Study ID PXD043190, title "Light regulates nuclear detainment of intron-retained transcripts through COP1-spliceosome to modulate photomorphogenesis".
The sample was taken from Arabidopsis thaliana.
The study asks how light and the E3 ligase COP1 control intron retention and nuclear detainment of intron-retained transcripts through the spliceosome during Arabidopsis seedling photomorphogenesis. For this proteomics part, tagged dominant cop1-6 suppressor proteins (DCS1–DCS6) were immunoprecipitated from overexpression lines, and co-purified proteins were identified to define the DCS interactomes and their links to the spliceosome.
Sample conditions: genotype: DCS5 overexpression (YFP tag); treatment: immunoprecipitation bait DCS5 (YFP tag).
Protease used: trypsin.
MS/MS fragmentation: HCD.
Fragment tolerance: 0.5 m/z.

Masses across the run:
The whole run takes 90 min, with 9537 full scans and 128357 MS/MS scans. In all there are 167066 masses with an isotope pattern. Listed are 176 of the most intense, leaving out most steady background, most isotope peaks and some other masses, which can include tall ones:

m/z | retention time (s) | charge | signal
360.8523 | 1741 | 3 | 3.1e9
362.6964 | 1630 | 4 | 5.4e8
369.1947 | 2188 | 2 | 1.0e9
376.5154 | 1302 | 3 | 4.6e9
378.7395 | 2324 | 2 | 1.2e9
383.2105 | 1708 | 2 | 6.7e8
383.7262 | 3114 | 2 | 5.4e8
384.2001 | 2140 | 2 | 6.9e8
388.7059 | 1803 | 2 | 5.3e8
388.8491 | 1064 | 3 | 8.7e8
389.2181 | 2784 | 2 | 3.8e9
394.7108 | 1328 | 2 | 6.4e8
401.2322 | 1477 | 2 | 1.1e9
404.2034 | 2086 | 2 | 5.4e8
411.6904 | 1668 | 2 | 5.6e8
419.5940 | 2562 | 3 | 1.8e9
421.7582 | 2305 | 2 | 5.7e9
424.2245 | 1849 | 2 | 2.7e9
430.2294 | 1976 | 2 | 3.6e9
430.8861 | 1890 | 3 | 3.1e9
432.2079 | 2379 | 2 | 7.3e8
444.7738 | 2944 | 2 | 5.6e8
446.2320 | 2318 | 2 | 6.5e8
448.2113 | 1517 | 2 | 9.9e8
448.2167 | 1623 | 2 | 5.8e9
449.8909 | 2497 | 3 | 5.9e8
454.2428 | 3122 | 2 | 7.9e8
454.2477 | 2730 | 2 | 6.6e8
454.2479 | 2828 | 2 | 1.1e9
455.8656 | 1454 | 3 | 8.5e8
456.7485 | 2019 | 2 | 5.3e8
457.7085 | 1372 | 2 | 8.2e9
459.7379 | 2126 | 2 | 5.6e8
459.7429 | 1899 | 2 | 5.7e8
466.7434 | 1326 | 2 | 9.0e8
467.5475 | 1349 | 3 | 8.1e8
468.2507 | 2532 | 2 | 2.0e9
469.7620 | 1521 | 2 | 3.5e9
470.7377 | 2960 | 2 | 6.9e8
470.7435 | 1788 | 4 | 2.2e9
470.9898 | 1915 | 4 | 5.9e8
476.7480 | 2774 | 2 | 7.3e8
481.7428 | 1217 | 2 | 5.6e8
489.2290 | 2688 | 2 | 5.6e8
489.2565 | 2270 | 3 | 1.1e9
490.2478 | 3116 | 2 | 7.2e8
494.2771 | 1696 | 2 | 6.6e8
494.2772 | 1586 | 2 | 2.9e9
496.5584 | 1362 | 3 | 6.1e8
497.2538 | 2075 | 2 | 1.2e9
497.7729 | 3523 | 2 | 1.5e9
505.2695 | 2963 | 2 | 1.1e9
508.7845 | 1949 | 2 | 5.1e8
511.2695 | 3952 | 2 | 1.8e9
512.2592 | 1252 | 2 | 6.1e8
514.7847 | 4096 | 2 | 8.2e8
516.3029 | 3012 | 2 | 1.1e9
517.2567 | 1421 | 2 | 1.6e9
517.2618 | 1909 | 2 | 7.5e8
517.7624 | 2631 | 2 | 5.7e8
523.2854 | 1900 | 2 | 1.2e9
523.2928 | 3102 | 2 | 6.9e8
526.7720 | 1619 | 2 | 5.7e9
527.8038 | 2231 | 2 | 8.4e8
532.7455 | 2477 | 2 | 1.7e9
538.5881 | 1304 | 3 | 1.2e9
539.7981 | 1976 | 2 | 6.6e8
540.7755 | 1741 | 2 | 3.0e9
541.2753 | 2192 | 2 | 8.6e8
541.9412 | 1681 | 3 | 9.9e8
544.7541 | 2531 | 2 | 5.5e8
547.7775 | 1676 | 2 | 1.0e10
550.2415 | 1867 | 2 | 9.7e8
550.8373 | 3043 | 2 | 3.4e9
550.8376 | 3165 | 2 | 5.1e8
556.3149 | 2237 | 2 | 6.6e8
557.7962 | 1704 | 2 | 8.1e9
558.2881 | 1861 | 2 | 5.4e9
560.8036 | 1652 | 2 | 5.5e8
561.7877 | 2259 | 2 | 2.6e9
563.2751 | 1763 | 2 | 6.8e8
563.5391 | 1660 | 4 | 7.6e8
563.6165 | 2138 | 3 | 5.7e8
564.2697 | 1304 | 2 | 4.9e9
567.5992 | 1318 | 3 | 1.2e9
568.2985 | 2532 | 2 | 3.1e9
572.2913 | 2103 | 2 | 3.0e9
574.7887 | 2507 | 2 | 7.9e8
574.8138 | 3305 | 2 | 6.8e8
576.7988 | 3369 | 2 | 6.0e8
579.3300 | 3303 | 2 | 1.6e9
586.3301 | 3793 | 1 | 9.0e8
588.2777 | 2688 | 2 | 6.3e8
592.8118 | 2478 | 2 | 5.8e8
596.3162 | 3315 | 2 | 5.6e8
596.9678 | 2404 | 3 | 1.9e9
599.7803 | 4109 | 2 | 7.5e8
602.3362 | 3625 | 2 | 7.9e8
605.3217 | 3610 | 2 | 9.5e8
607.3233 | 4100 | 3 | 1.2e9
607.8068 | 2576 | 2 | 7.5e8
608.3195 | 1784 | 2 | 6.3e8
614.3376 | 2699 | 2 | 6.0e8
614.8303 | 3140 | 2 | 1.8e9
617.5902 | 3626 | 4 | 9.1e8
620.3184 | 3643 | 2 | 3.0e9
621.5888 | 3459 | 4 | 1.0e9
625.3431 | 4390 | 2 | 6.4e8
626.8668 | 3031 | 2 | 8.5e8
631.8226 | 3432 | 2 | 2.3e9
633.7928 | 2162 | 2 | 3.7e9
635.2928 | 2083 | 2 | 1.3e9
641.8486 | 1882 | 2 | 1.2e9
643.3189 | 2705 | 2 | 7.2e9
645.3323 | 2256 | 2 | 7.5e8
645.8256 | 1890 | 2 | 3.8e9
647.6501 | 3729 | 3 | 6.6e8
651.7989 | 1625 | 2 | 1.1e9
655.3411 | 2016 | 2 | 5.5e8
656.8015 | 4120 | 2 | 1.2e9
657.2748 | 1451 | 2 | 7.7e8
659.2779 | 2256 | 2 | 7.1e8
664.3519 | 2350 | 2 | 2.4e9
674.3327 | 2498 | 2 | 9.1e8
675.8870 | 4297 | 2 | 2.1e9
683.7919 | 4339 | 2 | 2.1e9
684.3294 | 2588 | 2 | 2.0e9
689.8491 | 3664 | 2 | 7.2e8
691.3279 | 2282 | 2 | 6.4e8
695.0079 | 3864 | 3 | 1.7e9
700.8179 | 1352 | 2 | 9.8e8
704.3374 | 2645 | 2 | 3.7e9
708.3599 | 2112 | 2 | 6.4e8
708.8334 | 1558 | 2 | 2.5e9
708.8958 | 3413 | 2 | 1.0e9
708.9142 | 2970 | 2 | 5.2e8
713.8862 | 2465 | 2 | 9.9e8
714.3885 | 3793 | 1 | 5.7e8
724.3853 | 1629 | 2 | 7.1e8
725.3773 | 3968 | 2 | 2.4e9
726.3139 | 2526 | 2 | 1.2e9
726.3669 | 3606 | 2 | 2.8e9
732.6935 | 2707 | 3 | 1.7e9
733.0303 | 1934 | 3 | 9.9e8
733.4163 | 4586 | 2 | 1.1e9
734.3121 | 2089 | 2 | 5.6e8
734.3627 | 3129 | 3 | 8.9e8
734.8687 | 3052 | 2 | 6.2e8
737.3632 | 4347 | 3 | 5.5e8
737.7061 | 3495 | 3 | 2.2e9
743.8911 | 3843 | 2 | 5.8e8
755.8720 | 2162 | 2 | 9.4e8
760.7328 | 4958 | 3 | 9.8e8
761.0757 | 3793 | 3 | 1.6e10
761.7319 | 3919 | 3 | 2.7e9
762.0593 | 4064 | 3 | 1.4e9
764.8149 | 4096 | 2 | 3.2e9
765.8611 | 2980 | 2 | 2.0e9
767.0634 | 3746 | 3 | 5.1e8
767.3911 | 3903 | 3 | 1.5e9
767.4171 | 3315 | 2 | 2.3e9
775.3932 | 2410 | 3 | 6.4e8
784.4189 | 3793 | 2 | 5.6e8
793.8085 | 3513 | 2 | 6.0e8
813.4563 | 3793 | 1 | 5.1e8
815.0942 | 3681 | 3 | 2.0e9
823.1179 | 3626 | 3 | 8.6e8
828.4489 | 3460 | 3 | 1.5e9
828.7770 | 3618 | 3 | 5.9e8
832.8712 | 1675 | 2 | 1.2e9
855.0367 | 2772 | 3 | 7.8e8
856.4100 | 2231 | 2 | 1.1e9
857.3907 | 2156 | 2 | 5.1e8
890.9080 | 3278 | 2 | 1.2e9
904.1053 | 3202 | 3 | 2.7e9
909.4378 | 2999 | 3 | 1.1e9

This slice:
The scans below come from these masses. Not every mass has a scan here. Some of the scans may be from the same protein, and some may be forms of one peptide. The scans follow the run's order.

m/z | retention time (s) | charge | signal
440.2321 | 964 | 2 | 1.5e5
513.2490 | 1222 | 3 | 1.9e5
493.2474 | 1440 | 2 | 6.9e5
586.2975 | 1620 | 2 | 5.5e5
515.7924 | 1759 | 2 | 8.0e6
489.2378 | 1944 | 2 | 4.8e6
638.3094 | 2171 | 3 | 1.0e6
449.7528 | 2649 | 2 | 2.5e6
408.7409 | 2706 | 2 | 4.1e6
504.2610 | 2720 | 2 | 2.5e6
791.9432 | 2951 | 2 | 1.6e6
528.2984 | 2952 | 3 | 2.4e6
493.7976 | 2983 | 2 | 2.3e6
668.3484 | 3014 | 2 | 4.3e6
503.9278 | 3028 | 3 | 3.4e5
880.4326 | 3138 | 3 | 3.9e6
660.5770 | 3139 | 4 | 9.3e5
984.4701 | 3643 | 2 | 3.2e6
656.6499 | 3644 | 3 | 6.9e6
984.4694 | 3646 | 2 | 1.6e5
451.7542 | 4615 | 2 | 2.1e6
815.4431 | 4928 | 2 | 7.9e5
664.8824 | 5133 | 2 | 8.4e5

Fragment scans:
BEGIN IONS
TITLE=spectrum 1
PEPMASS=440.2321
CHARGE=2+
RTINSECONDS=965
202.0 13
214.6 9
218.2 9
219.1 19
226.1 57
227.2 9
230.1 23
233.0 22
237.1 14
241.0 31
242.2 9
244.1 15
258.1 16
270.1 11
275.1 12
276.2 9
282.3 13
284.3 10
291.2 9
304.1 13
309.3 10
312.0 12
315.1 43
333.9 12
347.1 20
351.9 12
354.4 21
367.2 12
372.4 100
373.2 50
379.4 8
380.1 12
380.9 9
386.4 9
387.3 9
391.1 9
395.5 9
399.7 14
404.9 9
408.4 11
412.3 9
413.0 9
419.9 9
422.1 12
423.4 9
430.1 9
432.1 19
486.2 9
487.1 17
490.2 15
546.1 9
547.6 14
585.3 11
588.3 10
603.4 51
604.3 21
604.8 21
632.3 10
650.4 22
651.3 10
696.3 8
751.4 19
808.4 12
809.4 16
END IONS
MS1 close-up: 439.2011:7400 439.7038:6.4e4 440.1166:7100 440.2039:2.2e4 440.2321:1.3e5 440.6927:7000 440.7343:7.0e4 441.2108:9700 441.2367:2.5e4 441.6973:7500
Match: AGTYDPKK, probability 99%
Protein: Malate dehydrogenase 2, peroxisomal (PMDH2, Q9ZP05)
Labelled peaks: 275.1: y2; 372.4: y3; 487.1: y4; 650.4: y5; 751.4: y6; 808.4: y7; 230.1: b3; 490.2: b5-H2O; 202.0: a3; 651.3: y5 M+1

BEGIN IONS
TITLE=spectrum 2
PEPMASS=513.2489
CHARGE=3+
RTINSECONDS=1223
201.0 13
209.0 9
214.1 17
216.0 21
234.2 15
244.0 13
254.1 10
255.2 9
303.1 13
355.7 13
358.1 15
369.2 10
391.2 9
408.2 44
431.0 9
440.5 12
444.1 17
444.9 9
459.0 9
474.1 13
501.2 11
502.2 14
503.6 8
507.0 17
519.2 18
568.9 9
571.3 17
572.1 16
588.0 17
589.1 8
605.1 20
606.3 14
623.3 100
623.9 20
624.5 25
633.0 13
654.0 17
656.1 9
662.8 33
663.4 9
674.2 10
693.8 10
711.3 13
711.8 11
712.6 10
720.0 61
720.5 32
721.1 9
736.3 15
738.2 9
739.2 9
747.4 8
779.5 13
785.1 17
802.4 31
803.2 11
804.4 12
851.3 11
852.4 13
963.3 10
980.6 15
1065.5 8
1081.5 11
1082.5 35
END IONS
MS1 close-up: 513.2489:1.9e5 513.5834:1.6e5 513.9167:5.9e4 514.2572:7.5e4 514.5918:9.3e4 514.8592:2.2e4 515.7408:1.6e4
Match: VNDKTEDLSQSSSK, probability 99%
Protein: hypothetical protein (AT9943_LOCUS17149, A0A7G2F241)
Labelled peaks: 234.2: y2; 408.2: y4; 623.3: y6; 736.3: y7; 851.3: y8; 980.6: y9; 1081.5: y10; 662.8: y12^2+; 720.0: y13^2+; 214.1: b2; 802.4: b7; 391.2: y4-NH3

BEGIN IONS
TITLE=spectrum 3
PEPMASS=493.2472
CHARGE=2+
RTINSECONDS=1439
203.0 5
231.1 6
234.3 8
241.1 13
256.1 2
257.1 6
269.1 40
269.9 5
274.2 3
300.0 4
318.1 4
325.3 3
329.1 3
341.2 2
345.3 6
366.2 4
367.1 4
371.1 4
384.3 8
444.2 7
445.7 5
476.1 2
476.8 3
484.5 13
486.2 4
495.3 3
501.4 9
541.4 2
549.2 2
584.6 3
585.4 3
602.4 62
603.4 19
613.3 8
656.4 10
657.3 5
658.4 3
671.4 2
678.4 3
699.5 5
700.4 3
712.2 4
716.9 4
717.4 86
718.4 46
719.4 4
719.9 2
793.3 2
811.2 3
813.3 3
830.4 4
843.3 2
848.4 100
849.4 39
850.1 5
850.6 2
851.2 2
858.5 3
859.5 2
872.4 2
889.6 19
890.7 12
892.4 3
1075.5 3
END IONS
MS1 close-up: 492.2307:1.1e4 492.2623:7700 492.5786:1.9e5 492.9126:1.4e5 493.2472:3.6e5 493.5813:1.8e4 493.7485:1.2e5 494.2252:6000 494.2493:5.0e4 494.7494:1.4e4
Match: HMDTGAVVR, probability 99%
Protein: Malate dehydrogenase 2, peroxisomal (PMDH2, Q9ZP05)
Labelled peaks: 274.2: y2; 444.2: y4; 501.4: y5; 602.4: y6; 717.4: y7; 848.4: y8; 269.1: b2; 384.3: b3; 613.3: b6; 257.1: y2-NH3; 585.4: y6-NH3; 699.5: y7-H2O; 830.4: y8-H2O; 366.2: b3-H2O; 234.3: b4-H2O^2+; 793.3: b8-H2O; 241.1: a2; 484.5: prec-H2O^2+; 603.4: y6 M+1; 718.4: y7 M+1; 849.4: y8 M+1

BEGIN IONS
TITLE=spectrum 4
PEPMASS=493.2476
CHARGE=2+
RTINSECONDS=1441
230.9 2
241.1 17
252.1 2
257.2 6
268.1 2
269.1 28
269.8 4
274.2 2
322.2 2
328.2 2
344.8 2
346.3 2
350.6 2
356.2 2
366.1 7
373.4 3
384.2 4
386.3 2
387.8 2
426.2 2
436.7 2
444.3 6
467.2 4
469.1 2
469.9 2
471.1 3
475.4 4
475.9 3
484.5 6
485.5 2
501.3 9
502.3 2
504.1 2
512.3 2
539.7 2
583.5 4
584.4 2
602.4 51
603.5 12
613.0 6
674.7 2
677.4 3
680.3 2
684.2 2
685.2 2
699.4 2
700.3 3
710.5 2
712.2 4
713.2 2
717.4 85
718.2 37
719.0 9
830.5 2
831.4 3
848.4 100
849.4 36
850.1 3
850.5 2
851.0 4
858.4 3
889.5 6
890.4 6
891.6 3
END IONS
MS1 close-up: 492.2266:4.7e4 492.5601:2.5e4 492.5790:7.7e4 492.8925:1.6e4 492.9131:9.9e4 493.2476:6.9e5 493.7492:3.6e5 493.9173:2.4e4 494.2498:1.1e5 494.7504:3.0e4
The same precursor as scan 3 and at about the same time. The peaks in common include scan 3's b2, b3, y4, y5, y6, y7 and y8.
Match: HMDTGAVVR, probability 99%
Protein: Malate dehydrogenase 2, peroxisomal (PMDH2, Q9ZP05)
Labelled peaks: 444.3: y4; 501.3: y5; 602.4: y6; 717.4: y7; 848.4: y8; 269.1: b2; 384.2: b3; 712.2: b7; 257.2: y2-NH3; 699.4: y7-H2O; 831.4: y8-NH3; 366.1: b3-H2O; 467.2: b4-H2O; 241.1: a2; 502.3: y5 M+1; 603.5: y6 M+1; 718.2: y7 M+1; 849.4: y8 M+1

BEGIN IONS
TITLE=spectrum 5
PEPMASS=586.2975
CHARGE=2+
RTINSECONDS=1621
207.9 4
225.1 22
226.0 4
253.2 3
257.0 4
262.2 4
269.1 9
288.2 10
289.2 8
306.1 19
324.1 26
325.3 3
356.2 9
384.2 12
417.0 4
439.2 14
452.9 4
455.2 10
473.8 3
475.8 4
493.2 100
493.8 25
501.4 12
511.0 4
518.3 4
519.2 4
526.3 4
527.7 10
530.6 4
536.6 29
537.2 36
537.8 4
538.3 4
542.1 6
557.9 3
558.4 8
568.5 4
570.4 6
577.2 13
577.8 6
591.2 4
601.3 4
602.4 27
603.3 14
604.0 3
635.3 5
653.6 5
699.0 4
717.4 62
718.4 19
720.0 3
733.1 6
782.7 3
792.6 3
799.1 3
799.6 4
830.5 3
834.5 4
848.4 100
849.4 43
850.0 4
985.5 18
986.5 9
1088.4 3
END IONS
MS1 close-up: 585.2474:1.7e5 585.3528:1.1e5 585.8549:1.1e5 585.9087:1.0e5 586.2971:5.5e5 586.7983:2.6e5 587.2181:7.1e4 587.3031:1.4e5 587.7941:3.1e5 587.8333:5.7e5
Relative to scan 4, the neutral mass is about 186.10 Da heavier. Recurring here: that scan's y5, y6, y7 and y8. Moved by the same mass: scan 4's b2 to 455.2 (b4 here).
Match: VSHMDTGAVVR, probability 99%
Protein: Malate dehydrogenase 2, peroxisomal (PMDH2, Q9ZP05)
Labelled peaks: 501.4: y5; 602.4: y6; 717.4: y7; 848.4: y8; 985.5: y9; 493.2: y9^2+; 537.2: y10^2+; 324.1: b3; 455.2: b4; 527.7: y10-H2O^2+; 306.1: b3-H2O; 577.2: prec-H2O^2+; 603.3: y6 M+1; 718.4: y7 M+1; 849.4: y8 M+1; 986.5: y9 M+1

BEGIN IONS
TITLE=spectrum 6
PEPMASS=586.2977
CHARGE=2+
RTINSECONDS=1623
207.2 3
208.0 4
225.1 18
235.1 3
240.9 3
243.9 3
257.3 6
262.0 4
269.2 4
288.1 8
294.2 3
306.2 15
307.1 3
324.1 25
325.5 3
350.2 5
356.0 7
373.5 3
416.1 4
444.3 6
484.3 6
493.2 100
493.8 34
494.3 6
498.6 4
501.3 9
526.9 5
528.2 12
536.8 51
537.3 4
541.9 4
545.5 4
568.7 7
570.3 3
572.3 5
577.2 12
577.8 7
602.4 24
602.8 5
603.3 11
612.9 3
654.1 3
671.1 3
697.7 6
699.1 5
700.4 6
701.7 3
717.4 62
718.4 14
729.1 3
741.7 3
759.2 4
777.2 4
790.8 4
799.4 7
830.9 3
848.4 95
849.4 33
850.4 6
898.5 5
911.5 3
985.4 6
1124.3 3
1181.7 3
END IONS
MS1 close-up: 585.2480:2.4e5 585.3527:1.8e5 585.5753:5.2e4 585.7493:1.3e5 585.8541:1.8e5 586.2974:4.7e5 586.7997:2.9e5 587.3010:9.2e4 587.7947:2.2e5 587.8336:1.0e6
Same precursor as scan 5 and at about the same time. Shared peaks include scan 5's b3, y5, y6, y7, y8, y9, y9^2+ and y10^2+.
Match: VSHMDTGAVVR, probability 99%
Protein: Malate dehydrogenase 2, peroxisomal (PMDH2, Q9ZP05)
Labelled peaks: 444.3: y4; 501.3: y5; 602.4: y6; 717.4: y7; 848.4: y8; 985.4: y9; 493.2: y9^2+; 536.8: y10^2+; 324.1: b3; 570.3: b5; 799.4: b8; 898.5: b9; 306.2: b3-H2O; 528.2: y10-H2O^2+ or y10-NH3^2+; 577.2: prec-H2O^2+; 718.4: y7 M+1; 849.4: y8 M+1

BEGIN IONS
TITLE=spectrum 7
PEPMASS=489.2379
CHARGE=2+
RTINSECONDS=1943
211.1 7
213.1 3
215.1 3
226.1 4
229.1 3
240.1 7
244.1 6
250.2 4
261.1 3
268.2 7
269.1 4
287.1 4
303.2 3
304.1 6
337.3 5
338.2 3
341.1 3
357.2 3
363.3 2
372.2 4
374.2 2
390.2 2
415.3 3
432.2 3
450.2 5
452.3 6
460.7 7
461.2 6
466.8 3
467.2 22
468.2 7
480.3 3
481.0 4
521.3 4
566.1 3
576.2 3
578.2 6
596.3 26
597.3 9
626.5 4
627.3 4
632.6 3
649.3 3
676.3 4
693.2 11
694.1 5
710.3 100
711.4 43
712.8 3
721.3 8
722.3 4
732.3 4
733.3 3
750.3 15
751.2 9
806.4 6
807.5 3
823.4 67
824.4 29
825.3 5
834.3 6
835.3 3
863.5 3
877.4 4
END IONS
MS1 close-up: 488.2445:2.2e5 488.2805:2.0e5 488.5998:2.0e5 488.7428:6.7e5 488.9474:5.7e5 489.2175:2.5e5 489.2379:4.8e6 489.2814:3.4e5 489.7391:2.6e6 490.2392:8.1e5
Match: GPLNEYER, probability 99%
Protein: Malate dehydrogenase 2, peroxisomal (PMDH2, Q9ZP05) (or a close relative)
Labelled peaks: 304.1: y2; 467.2: y3; 596.3: y4; 710.3: y5; 823.4: y6; 268.2: b3; 450.2: y3-NH3; 578.2: y4-H2O; 693.2: y5-NH3; 806.4: y6-NH3; 250.2: b3-H2O; 240.1: a3; 468.2: y3 M+1; 597.3: y4 M+1; 694.1: y5-NH3 M+1; 711.4: y5 M+1; 807.5: y6-NH3 M+1; 824.4: y6 M+1

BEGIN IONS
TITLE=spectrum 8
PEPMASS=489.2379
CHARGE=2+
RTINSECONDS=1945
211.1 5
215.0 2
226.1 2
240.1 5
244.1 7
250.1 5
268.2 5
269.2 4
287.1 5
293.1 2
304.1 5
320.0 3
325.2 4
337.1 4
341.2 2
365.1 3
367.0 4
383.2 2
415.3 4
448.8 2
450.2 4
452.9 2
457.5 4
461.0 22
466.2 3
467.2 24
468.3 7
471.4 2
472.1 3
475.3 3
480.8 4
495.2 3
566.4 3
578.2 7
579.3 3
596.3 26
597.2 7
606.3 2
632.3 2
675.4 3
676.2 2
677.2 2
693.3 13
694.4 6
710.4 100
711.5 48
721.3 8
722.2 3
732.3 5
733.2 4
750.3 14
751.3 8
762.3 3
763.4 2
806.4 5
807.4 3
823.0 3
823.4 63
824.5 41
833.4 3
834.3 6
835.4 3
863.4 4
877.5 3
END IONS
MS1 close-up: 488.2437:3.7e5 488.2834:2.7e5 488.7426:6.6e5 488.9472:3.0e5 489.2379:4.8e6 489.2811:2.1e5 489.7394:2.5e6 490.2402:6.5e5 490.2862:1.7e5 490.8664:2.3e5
Same precursor as scan 7 and at about the same time. The peaks in common include that scan's b3, y2, y3, y4, y5 and y6.
Match: GPLNEYER, probability 99%
Protein: Malate dehydrogenase 2, peroxisomal (PMDH2, Q9ZP05) (or a close relative)
Labelled peaks: 304.1: y2; 467.2: y3; 596.3: y4; 710.4: y5; 823.4: y6; 461.0: y7^2+; 268.2: b3; 287.1: y2-NH3; 578.2: y4-H2O; 693.3: y5-NH3; 806.4: y6-NH3; 250.1: b3-H2O; 468.3: y3 M+1; 597.2: y4 M+1; 694.4: y5-NH3 M+1; 711.5: y5 M+1; 807.4: y6-NH3 M+1; 824.5: y6 M+1

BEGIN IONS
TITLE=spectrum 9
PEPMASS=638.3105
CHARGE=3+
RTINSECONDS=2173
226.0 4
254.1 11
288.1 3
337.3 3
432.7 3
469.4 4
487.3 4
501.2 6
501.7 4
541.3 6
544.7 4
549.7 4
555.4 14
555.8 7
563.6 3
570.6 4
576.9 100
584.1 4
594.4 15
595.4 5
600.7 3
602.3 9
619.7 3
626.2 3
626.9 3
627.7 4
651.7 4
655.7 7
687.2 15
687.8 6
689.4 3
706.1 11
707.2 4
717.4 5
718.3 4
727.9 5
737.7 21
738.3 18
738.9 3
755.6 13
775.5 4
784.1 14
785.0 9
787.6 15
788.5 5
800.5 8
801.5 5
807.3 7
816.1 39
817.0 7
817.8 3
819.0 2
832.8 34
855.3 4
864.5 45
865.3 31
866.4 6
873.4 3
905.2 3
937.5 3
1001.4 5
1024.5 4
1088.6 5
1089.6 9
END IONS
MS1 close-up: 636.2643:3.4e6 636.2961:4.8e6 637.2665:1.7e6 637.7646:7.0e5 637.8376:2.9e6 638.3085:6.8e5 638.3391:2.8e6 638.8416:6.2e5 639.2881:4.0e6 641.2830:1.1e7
Match: NAPGVTADVSHM(ox)DTGAVVR, probability 98%
Protein: Malate dehydrogenase 2, peroxisomal (PMDH2, Q9ZP05)
Labelled peaks: 602.3: y6; 717.4: y7; 1001.4: y9; 1088.6: y10; 687.2: y13^2+; 737.7: y14^2+; 787.6: y15^2+; 816.1: y16^2+; 576.9: y17^3+; 594.4: y11^2+ or b7-NH3; 864.5: y8 or y17^2+

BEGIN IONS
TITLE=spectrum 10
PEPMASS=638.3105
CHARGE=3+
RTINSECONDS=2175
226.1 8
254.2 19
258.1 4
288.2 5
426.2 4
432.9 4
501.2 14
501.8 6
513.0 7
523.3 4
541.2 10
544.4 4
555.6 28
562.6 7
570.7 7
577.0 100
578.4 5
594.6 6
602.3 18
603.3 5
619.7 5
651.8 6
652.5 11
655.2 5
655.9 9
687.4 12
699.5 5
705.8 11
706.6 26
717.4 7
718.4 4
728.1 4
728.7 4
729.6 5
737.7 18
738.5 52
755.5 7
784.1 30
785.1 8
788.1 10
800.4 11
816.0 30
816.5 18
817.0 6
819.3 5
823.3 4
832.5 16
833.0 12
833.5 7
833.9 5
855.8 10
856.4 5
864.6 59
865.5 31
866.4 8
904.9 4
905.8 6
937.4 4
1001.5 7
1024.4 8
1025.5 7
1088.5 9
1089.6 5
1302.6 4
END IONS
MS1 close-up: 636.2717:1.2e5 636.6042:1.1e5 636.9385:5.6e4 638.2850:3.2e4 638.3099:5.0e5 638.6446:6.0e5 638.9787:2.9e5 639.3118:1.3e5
Same precursor as scan 9 and at about the same time. Shared peaks include scan 9's y6, y7, y9, y10, y13^2+, y14^2+, y16^2+ and y17^3+.
Match: NAPGVTADVSHM(ox)DTGAVVR, probability 98%
Protein: Malate dehydrogenase 2, peroxisomal (PMDH2, Q9ZP05)
Labelled peaks: 602.3: y6; 717.4: y7; 432.9: y8^2+; 1001.5: y9; 1088.5: y10; 1302.6: y12; 651.8: y12^2+; 687.4: y13^2+; 737.7: y14^2+; 816.0: y16^2+; 577.0: y17^3+; 706.6: b14^2+; 426.2: y4-H2O; 501.2: y5 or y9^2+; 855.8: y17-H2O^2+ or y17-NH3^2+; 864.6: y17^2+ or y8; 603.3: y6 M+1; 718.4: y7 M+1; 1089.6: y10 M+1

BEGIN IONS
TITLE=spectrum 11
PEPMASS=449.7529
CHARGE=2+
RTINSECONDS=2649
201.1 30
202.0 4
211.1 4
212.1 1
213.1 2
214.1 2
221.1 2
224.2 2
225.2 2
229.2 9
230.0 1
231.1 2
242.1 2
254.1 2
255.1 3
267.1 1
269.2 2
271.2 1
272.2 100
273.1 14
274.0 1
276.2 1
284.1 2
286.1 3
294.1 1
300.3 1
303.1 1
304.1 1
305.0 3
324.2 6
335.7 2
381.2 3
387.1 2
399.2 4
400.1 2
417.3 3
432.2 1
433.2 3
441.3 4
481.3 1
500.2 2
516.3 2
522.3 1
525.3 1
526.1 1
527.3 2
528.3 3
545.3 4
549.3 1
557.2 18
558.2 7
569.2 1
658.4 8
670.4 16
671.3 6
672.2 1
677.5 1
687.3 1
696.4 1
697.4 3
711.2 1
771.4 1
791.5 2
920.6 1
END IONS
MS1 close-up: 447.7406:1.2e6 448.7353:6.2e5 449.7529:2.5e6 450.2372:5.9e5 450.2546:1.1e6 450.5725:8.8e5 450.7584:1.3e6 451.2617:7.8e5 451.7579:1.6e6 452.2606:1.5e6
Match: EVLGLDPR, probability 99%
Protein: Malate dehydrogenase 2, peroxisomal (PMDH2, Q9ZP05)
Labelled peaks: 272.2: y2; 500.2: y4; 557.2: y5; 670.4: y6; 229.2: b2; 399.2: b4; 254.1: y2-H2O; 255.1: y2-NH3; 211.1: b2-H2O; 324.2: b3-H2O; 381.2: b4-H2O; 201.1: a2; 558.2: y5 M+1; 671.3: y6 M+1

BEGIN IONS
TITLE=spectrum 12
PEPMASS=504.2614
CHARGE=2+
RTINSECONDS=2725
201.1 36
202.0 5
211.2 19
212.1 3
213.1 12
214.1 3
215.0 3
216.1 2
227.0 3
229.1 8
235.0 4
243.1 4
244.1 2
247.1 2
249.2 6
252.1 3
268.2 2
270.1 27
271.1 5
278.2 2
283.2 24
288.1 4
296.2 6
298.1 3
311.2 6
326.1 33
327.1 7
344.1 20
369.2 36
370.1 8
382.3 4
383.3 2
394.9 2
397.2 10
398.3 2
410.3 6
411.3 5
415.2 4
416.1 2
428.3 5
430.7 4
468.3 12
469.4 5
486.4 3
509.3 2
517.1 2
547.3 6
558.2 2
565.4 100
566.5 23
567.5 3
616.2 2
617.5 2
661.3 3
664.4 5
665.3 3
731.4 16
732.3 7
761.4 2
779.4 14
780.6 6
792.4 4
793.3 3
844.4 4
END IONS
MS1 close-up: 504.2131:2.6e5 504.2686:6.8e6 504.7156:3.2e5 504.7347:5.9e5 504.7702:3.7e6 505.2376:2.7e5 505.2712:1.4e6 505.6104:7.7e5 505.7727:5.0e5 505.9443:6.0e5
Match: EVDVPVVGGH, probability 99%
Protein: Malate dehydrogenase 2, peroxisomal (PMDH2, Q9ZP05)
Labelled peaks: 213.1: y2; 270.1: y3; 369.2: y4; 468.3: y5; 565.4: y6; 283.2: y6^2+; 664.4: y7; 779.4: y8; 229.1: b2; 344.1: b3; 252.1: y3-H2O; 761.4: y8-H2O; 211.2: b2-H2O; 326.1: b3-H2O; 201.1: a2; 415.2: a4; 370.1: y4 M+1; 469.4: y5 M+1; 566.5: y6 M+1; 665.3: y7 M+1; 780.6: y8 M+1

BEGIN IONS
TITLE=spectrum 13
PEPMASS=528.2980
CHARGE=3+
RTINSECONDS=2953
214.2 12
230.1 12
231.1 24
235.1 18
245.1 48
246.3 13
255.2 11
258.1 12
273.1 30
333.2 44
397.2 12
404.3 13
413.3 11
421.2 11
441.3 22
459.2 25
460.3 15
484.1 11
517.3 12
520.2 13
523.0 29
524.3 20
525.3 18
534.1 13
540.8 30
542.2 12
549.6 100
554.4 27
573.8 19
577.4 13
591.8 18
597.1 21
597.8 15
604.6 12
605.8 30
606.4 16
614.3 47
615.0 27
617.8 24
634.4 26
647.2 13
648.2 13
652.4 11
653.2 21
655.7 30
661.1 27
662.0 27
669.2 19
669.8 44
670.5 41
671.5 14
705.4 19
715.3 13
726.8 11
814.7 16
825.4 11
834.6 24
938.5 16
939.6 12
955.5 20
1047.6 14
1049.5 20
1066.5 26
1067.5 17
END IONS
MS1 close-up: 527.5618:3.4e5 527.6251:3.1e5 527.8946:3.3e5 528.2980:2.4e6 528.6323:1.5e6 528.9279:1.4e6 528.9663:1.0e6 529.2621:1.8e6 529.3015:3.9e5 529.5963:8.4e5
Match: SGKPALDKEGNLQIL, probability 99%
Protein: Probable 2,3-bisphosphoglycerate-independent phosphoglycerate mutase 2 (PGM2, Q9M9K1)
Labelled peaks: 655.7: y12^2+; 273.1: b3; 441.3: b5; 554.4: b6; 549.6: b11^2+; 605.8: b12^2+; 669.8: b13^2+; 726.8: b14^2+; 255.2: b3-H2O; 245.1: y2 or a3

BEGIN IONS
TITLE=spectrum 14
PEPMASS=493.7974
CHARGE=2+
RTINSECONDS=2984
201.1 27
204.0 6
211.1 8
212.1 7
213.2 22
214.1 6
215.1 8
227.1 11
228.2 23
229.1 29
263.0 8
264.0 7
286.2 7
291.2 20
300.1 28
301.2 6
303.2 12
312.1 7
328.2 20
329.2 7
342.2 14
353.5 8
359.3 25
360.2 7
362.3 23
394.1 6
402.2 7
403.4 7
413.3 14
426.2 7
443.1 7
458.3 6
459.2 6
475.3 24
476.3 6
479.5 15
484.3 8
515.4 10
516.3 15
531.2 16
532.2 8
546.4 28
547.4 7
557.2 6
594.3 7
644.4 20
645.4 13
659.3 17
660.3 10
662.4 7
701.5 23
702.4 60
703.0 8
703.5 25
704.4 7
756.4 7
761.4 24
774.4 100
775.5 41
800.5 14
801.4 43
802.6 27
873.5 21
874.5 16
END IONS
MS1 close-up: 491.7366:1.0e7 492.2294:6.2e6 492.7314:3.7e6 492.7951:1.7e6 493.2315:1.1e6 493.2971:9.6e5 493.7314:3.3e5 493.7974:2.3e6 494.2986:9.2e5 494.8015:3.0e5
Match: LVDLALASGK, probability 99%
Protein: Probable 2,3-bisphosphoglycerate-independent phosphoglycerate mutase 2 (PGM2, Q9M9K1)
Labelled peaks: 204.0: y2; 291.2: y3; 362.3: y4; 475.3: y5; 546.4: y6; 659.3: y7; 774.4: y8; 873.5: y9; 213.2: b2; 328.2: b3; 458.3: y5-NH3; 756.4: y8-H2O; 300.1: a3; 413.3: a4; 476.3: y5 M+1; 547.4: y6 M+1; 775.5: y8 M+1

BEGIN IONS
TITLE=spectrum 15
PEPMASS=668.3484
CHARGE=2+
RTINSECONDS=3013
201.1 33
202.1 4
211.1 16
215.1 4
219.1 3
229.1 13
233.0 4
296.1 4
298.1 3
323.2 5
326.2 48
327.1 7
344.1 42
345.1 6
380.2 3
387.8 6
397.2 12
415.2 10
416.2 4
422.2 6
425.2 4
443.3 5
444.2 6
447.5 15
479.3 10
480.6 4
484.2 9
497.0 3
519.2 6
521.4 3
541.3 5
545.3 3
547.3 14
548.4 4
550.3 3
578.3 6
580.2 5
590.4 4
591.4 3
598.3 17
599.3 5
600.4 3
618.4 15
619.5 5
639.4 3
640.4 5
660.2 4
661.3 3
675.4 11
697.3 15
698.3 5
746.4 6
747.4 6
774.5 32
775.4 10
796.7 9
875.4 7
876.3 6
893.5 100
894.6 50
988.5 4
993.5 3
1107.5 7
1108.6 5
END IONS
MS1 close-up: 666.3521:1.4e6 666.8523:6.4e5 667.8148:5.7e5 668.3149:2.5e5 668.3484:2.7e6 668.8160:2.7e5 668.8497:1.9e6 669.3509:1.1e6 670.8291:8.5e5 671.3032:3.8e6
Relative to scan 12, the neutral mass is about 328.17 Da heavier. Shared peaks include that scan's b2 and b3. Shifted by that mass, divided by the ion's charge: scan 12's y2 to 541.3 (y6 here), y3 to 598.3 (y7 here), y4 to 697.3 (y8 here), y6 to 893.5 (y10 here), y6^2+ to 447.5 (y10^2+ here).
Match: EVDVPVVGGHAGVT, probability 99%
Protein: Malate dehydrogenase 2, peroxisomal (PMDH2, Q9ZP05)
Labelled peaks: 219.1: y2; 484.2: y5; 541.3: y6; 598.3: y7; 697.3: y8; 893.5: y10; 447.5: y10^2+; 1107.5: y12; 229.1: b2; 344.1: b3; 443.3: b4; 639.4: b6; 875.4: y10-H2O; 211.1: b2-H2O; 326.2: b3-H2O; 425.2: b4-H2O; 201.1: a2; 415.2: a4; 599.3: y7 M+1; 698.3: y8 M+1; 894.6: y10 M+1; 1108.6: y12 M+1

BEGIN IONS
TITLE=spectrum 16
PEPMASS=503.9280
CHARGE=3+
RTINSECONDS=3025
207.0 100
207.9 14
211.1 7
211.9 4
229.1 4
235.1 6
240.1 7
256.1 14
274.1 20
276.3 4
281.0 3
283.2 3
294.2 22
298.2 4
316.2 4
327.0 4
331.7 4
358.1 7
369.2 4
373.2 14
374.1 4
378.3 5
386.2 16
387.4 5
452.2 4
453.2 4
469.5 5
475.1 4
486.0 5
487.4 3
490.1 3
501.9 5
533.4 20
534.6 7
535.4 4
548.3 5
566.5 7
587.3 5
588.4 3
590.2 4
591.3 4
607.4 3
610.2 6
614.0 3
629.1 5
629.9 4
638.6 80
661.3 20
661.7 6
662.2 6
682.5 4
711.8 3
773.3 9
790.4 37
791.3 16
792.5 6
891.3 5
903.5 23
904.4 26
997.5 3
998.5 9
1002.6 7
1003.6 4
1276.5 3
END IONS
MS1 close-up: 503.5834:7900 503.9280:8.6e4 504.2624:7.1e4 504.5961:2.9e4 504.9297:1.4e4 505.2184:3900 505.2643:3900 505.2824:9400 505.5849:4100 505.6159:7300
Match: SFGSEVIEKFPNR, probability 99%
Protein: Protein ABCI7, chloroplastic (ABCI7, Q9LQK7)
Labelled peaks: 386.2: y3; 533.4: y4; 661.3: y5; 790.4: y6; 903.5: y7; 452.2: y7^2+; 1002.6: y8; 501.9: y8^2+; 638.6: y11^2+; 711.8: y12^2+; 235.1: b2; 607.4: b6; 274.1: b3-H2O; 490.1: b5-H2O; 207.0: a2; 387.4: y3 M+1; 534.6: y4 M+1; 791.3: y6 M+1; 1003.6: y8 M+1

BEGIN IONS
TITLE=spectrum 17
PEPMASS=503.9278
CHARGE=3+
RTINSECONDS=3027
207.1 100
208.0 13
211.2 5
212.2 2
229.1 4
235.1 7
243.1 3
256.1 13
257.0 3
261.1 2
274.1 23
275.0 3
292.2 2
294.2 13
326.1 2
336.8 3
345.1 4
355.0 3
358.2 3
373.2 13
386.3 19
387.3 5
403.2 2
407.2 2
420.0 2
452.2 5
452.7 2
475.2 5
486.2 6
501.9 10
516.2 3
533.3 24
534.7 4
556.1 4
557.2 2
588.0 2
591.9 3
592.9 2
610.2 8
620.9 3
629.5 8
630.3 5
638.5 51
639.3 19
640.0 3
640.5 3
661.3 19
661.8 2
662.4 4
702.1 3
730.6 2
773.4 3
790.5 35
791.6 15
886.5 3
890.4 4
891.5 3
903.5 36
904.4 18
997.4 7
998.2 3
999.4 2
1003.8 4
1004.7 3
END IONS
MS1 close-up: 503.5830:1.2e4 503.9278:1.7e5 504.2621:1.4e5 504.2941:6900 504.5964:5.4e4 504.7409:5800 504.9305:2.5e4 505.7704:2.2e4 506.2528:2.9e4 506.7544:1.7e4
The same precursor as scan 16 and at about the same time. Recurring here: scan 16's b2, y3, y4, y5, y6, y7, y8^2+ and y11^2+.
Match: SFGSEVIEKFPNR, probability 99%
Protein: Protein ABCI7, chloroplastic (ABCI7, Q9LQK7)
Labelled peaks: 386.3: y3; 533.3: y4; 661.3: y5; 790.5: y6; 903.5: y7; 501.9: y8^2+; 638.5: y11^2+; 235.1: b2; 292.2: b3; 274.1: b3-H2O; 207.1: a2; 387.3: y3 M+1; 791.6: y6 M+1; 904.4: y7 M+1

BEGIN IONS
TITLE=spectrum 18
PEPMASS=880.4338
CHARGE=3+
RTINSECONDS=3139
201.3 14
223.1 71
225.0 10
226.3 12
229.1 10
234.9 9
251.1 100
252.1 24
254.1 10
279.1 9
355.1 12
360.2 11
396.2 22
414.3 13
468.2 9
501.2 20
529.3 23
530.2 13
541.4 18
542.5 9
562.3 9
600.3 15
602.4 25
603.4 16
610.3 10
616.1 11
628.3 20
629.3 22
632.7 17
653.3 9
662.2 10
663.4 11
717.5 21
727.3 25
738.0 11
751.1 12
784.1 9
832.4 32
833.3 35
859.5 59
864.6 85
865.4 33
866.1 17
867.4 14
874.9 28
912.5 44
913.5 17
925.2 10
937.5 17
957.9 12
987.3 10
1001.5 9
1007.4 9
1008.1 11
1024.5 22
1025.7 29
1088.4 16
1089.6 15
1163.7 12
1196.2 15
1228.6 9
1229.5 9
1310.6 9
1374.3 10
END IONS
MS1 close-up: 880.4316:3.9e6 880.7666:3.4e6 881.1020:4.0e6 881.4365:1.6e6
Relative to scan 9, the neutral mass is about 726.37 Da heavier. The peaks in common include that scan's y6, y7, y9, y10 and y14^2+.
Match: HLYDVVNAPGVTADVSHM(ox)DTGAVVR, probability 99%
Protein: Malate dehydrogenase 2, peroxisomal (PMDH2, Q9ZP05)
Labelled peaks: 602.4: y6; 717.5: y7; 1001.5: y9; 1088.4: y10; 738.0: y14^2+; 864.6: y17^2+; 251.1: b2; 414.3: b3; 529.3: b4; 628.3: b5; 727.3: b6; 912.5: b8; 396.2: b3-H2O; 610.3: b5-H2O; 223.1: a2; 600.3: a5 or y18^3+; 913.5: b8 M+1

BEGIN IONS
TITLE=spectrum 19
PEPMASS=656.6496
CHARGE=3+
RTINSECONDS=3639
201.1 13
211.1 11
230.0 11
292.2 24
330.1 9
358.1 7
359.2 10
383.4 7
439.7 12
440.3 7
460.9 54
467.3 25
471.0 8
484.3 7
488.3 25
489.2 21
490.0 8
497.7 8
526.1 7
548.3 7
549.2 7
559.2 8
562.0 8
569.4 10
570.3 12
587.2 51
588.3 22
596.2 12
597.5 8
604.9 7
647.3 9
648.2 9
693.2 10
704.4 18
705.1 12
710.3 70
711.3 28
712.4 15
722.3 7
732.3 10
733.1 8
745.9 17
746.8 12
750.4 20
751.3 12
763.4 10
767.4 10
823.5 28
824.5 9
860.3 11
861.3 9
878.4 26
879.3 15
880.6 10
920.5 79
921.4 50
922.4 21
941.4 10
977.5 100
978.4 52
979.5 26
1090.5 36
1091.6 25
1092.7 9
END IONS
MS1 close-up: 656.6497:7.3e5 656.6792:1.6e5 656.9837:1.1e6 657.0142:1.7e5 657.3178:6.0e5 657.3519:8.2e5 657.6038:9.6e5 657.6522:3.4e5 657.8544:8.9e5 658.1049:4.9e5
Compared with scan 7, this peptide measures about 990.47 Da heavier. Shared peaks include that scan's y3, y4, y5 and y6.
Match: TGAEEVYQLGPLNEYER, probability 99%
Protein: Malate dehydrogenase 2, peroxisomal (PMDH2, Q9ZP05)
Labelled peaks: 467.3: y3; 596.2: y4; 710.3: y5; 823.5: y6; 920.5: y7; 460.9: y7^2+; 977.5: y8; 1090.5: y9; 230.0: b3; 359.2: b4; 488.3: b5; 587.2: b6; 750.4: b7; 878.4: b8; 439.7: b8^2+; 569.4: b6-H2O; 559.2: a6; 722.3: a7; 588.3: b6 M+1; 711.3: y5 M+1; 751.3: b7 M+1; 824.5: y6 M+1; 879.3: b8 M+1; 921.4: y7 M+1; 978.4: y8 M+1; 1091.6: y9 M+1

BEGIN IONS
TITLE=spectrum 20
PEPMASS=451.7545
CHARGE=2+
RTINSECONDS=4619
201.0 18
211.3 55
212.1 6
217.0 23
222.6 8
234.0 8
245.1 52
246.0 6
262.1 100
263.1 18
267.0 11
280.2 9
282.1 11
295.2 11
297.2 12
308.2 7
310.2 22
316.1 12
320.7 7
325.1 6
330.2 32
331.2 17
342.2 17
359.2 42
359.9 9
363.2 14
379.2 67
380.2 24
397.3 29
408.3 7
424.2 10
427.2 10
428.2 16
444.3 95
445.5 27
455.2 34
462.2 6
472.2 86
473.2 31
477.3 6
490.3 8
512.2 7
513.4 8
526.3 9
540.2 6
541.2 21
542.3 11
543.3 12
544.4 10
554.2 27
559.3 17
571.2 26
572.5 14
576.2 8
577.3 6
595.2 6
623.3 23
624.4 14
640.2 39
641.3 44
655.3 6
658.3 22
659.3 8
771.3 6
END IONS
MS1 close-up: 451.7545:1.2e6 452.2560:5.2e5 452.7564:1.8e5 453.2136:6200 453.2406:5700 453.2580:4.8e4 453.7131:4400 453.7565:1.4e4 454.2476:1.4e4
Match: M(ox)NPLVSLL, probability 99%
Protein: Malate dehydrogenase 2, peroxisomal (PMDH2, Q9ZP05)
Labelled peaks: 544.4: y5; 641.3: y6; 262.1: b2; 359.2: b3; 472.2: b4; 571.2: b5; 658.3: b6; 526.3: y5-H2O; 342.2: b3-NH3; 455.2: b4-NH3; 554.2: b5-NH3; 234.0: a2; 543.3: a5; 245.1: y2 or b2-NH3; 473.2: b4 M+1; 659.3: b6 M+1

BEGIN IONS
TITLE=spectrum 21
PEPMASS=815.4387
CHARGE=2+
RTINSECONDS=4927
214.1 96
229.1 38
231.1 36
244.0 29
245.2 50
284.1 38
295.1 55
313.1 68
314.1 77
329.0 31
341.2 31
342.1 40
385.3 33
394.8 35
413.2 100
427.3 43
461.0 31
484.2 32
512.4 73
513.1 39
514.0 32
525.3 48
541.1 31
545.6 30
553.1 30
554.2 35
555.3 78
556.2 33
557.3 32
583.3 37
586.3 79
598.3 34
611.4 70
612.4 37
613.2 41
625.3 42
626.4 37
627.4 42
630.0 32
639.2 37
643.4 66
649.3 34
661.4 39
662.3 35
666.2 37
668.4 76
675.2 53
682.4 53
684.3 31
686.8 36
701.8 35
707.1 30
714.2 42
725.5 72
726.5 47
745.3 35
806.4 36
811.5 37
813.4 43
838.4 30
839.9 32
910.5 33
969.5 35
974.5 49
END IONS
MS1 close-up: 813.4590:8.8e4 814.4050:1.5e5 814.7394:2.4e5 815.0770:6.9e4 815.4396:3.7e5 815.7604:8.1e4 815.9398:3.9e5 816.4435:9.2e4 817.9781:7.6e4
Match: unknown

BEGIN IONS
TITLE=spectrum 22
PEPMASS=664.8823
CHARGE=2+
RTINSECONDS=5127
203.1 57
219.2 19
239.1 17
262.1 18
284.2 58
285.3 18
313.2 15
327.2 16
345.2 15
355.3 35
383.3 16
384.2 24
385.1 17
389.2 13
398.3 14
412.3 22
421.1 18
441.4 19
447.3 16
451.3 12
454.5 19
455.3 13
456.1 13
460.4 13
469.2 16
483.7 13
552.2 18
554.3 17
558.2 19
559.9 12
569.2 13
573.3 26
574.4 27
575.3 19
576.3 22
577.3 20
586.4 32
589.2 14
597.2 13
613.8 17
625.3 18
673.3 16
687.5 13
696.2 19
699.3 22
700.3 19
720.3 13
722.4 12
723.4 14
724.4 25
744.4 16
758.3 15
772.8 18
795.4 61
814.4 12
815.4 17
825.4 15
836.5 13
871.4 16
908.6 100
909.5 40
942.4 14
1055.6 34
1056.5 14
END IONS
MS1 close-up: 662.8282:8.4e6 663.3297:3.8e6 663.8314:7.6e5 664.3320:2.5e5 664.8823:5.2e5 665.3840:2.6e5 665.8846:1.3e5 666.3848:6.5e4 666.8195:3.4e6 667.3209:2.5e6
Match: IAVVGGGPSGLFAAL, probability 98%
Protein: hypothetical protein (AT9943_LOCUS17149, A0A7G2F241)
Labelled peaks: 203.1: y2; 421.1: y4; 284.2: b3; 383.3: b4; 554.3: b7; 795.4: b10; 908.6: b11; 1055.6: b12; 573.3: y6-H2O; 814.4: y9-H2O; 871.4: y10-H2O; 720.3: b9-H2O; 355.3: a4; 412.3: a5; 469.2: a6; 909.5: b11 M+1; 1056.5: b12 M+1

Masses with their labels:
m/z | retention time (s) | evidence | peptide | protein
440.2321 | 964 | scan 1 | AGTYDPKK | PMDH2
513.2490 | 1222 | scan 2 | VNDKTEDLSQSSSK | hypothetical protein (A0A7G2F241)
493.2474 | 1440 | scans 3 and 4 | HMDTGAVVR | PMDH2
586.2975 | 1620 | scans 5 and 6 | VSHMDTGAVVR | PMDH2
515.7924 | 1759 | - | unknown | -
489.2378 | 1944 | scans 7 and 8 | GPLNEYER | PMDH2 (or a close relative)
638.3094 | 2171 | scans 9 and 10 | NAPGVTADVSHM(ox)DTGAVVR | PMDH2
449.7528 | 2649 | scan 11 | EVLGLDPR | PMDH2
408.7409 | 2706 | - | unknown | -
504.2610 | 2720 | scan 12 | EVDVPVVGGH | PMDH2
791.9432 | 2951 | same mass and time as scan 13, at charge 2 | SGKPALDKEGNLQIL | PGM2
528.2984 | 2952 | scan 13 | SGKPALDKEGNLQIL | PGM2
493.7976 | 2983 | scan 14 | LVDLALASGK | PGM2
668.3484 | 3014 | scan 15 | EVDVPVVGGHAGVT | PMDH2
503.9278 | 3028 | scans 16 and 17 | SFGSEVIEKFPNR | ABCI7
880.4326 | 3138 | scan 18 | HLYDVVNAPGVTADVSHM(ox)DTGAVVR | PMDH2
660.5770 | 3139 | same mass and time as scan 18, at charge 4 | HLYDVVNAPGVTADVSHM(ox)DTGAVVR | PMDH2
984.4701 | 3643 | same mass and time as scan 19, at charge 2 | TGAEEVYQLGPLNEYER | PMDH2
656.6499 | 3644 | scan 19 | TGAEEVYQLGPLNEYER | PMDH2
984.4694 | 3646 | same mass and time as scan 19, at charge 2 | TGAEEVYQLGPLNEYER | PMDH2
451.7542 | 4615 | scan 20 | M(ox)NPLVSLL | PMDH2
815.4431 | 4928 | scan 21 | unknown | -
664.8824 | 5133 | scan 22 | IAVVGGGPSGLFAAL | hypothetical protein (A0A7G2F241)

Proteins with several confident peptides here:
- Scans 1, 3, 4, 5, 6, 7, 8, 9, 10, 11, 12, 15, 18, 19 and 20: 11 peptides of Malate dehydrogenase 2, peroxisomal (PMDH2, Q9ZP05). These scans cover residues 64-96, 176-183, 201-222 and 315-331 of its 354 residues. 1 of the peptides could also come from a close relative.
- Scans 2 and 22: 2 peptides of hypothetical protein (AT9943_LOCUS17149, A0A7G2F241). These scans cover residues 543-557 and 780-793 of its 1039 residues.
- Scans 13 and 14: 2 peptides of Probable 2,3-bisphosphoglycerate-independent phosphoglycerate mutase 2 (PGM2, Q9M9K1). These scans cover residues 101-110 and 485-499 of its 560 residues.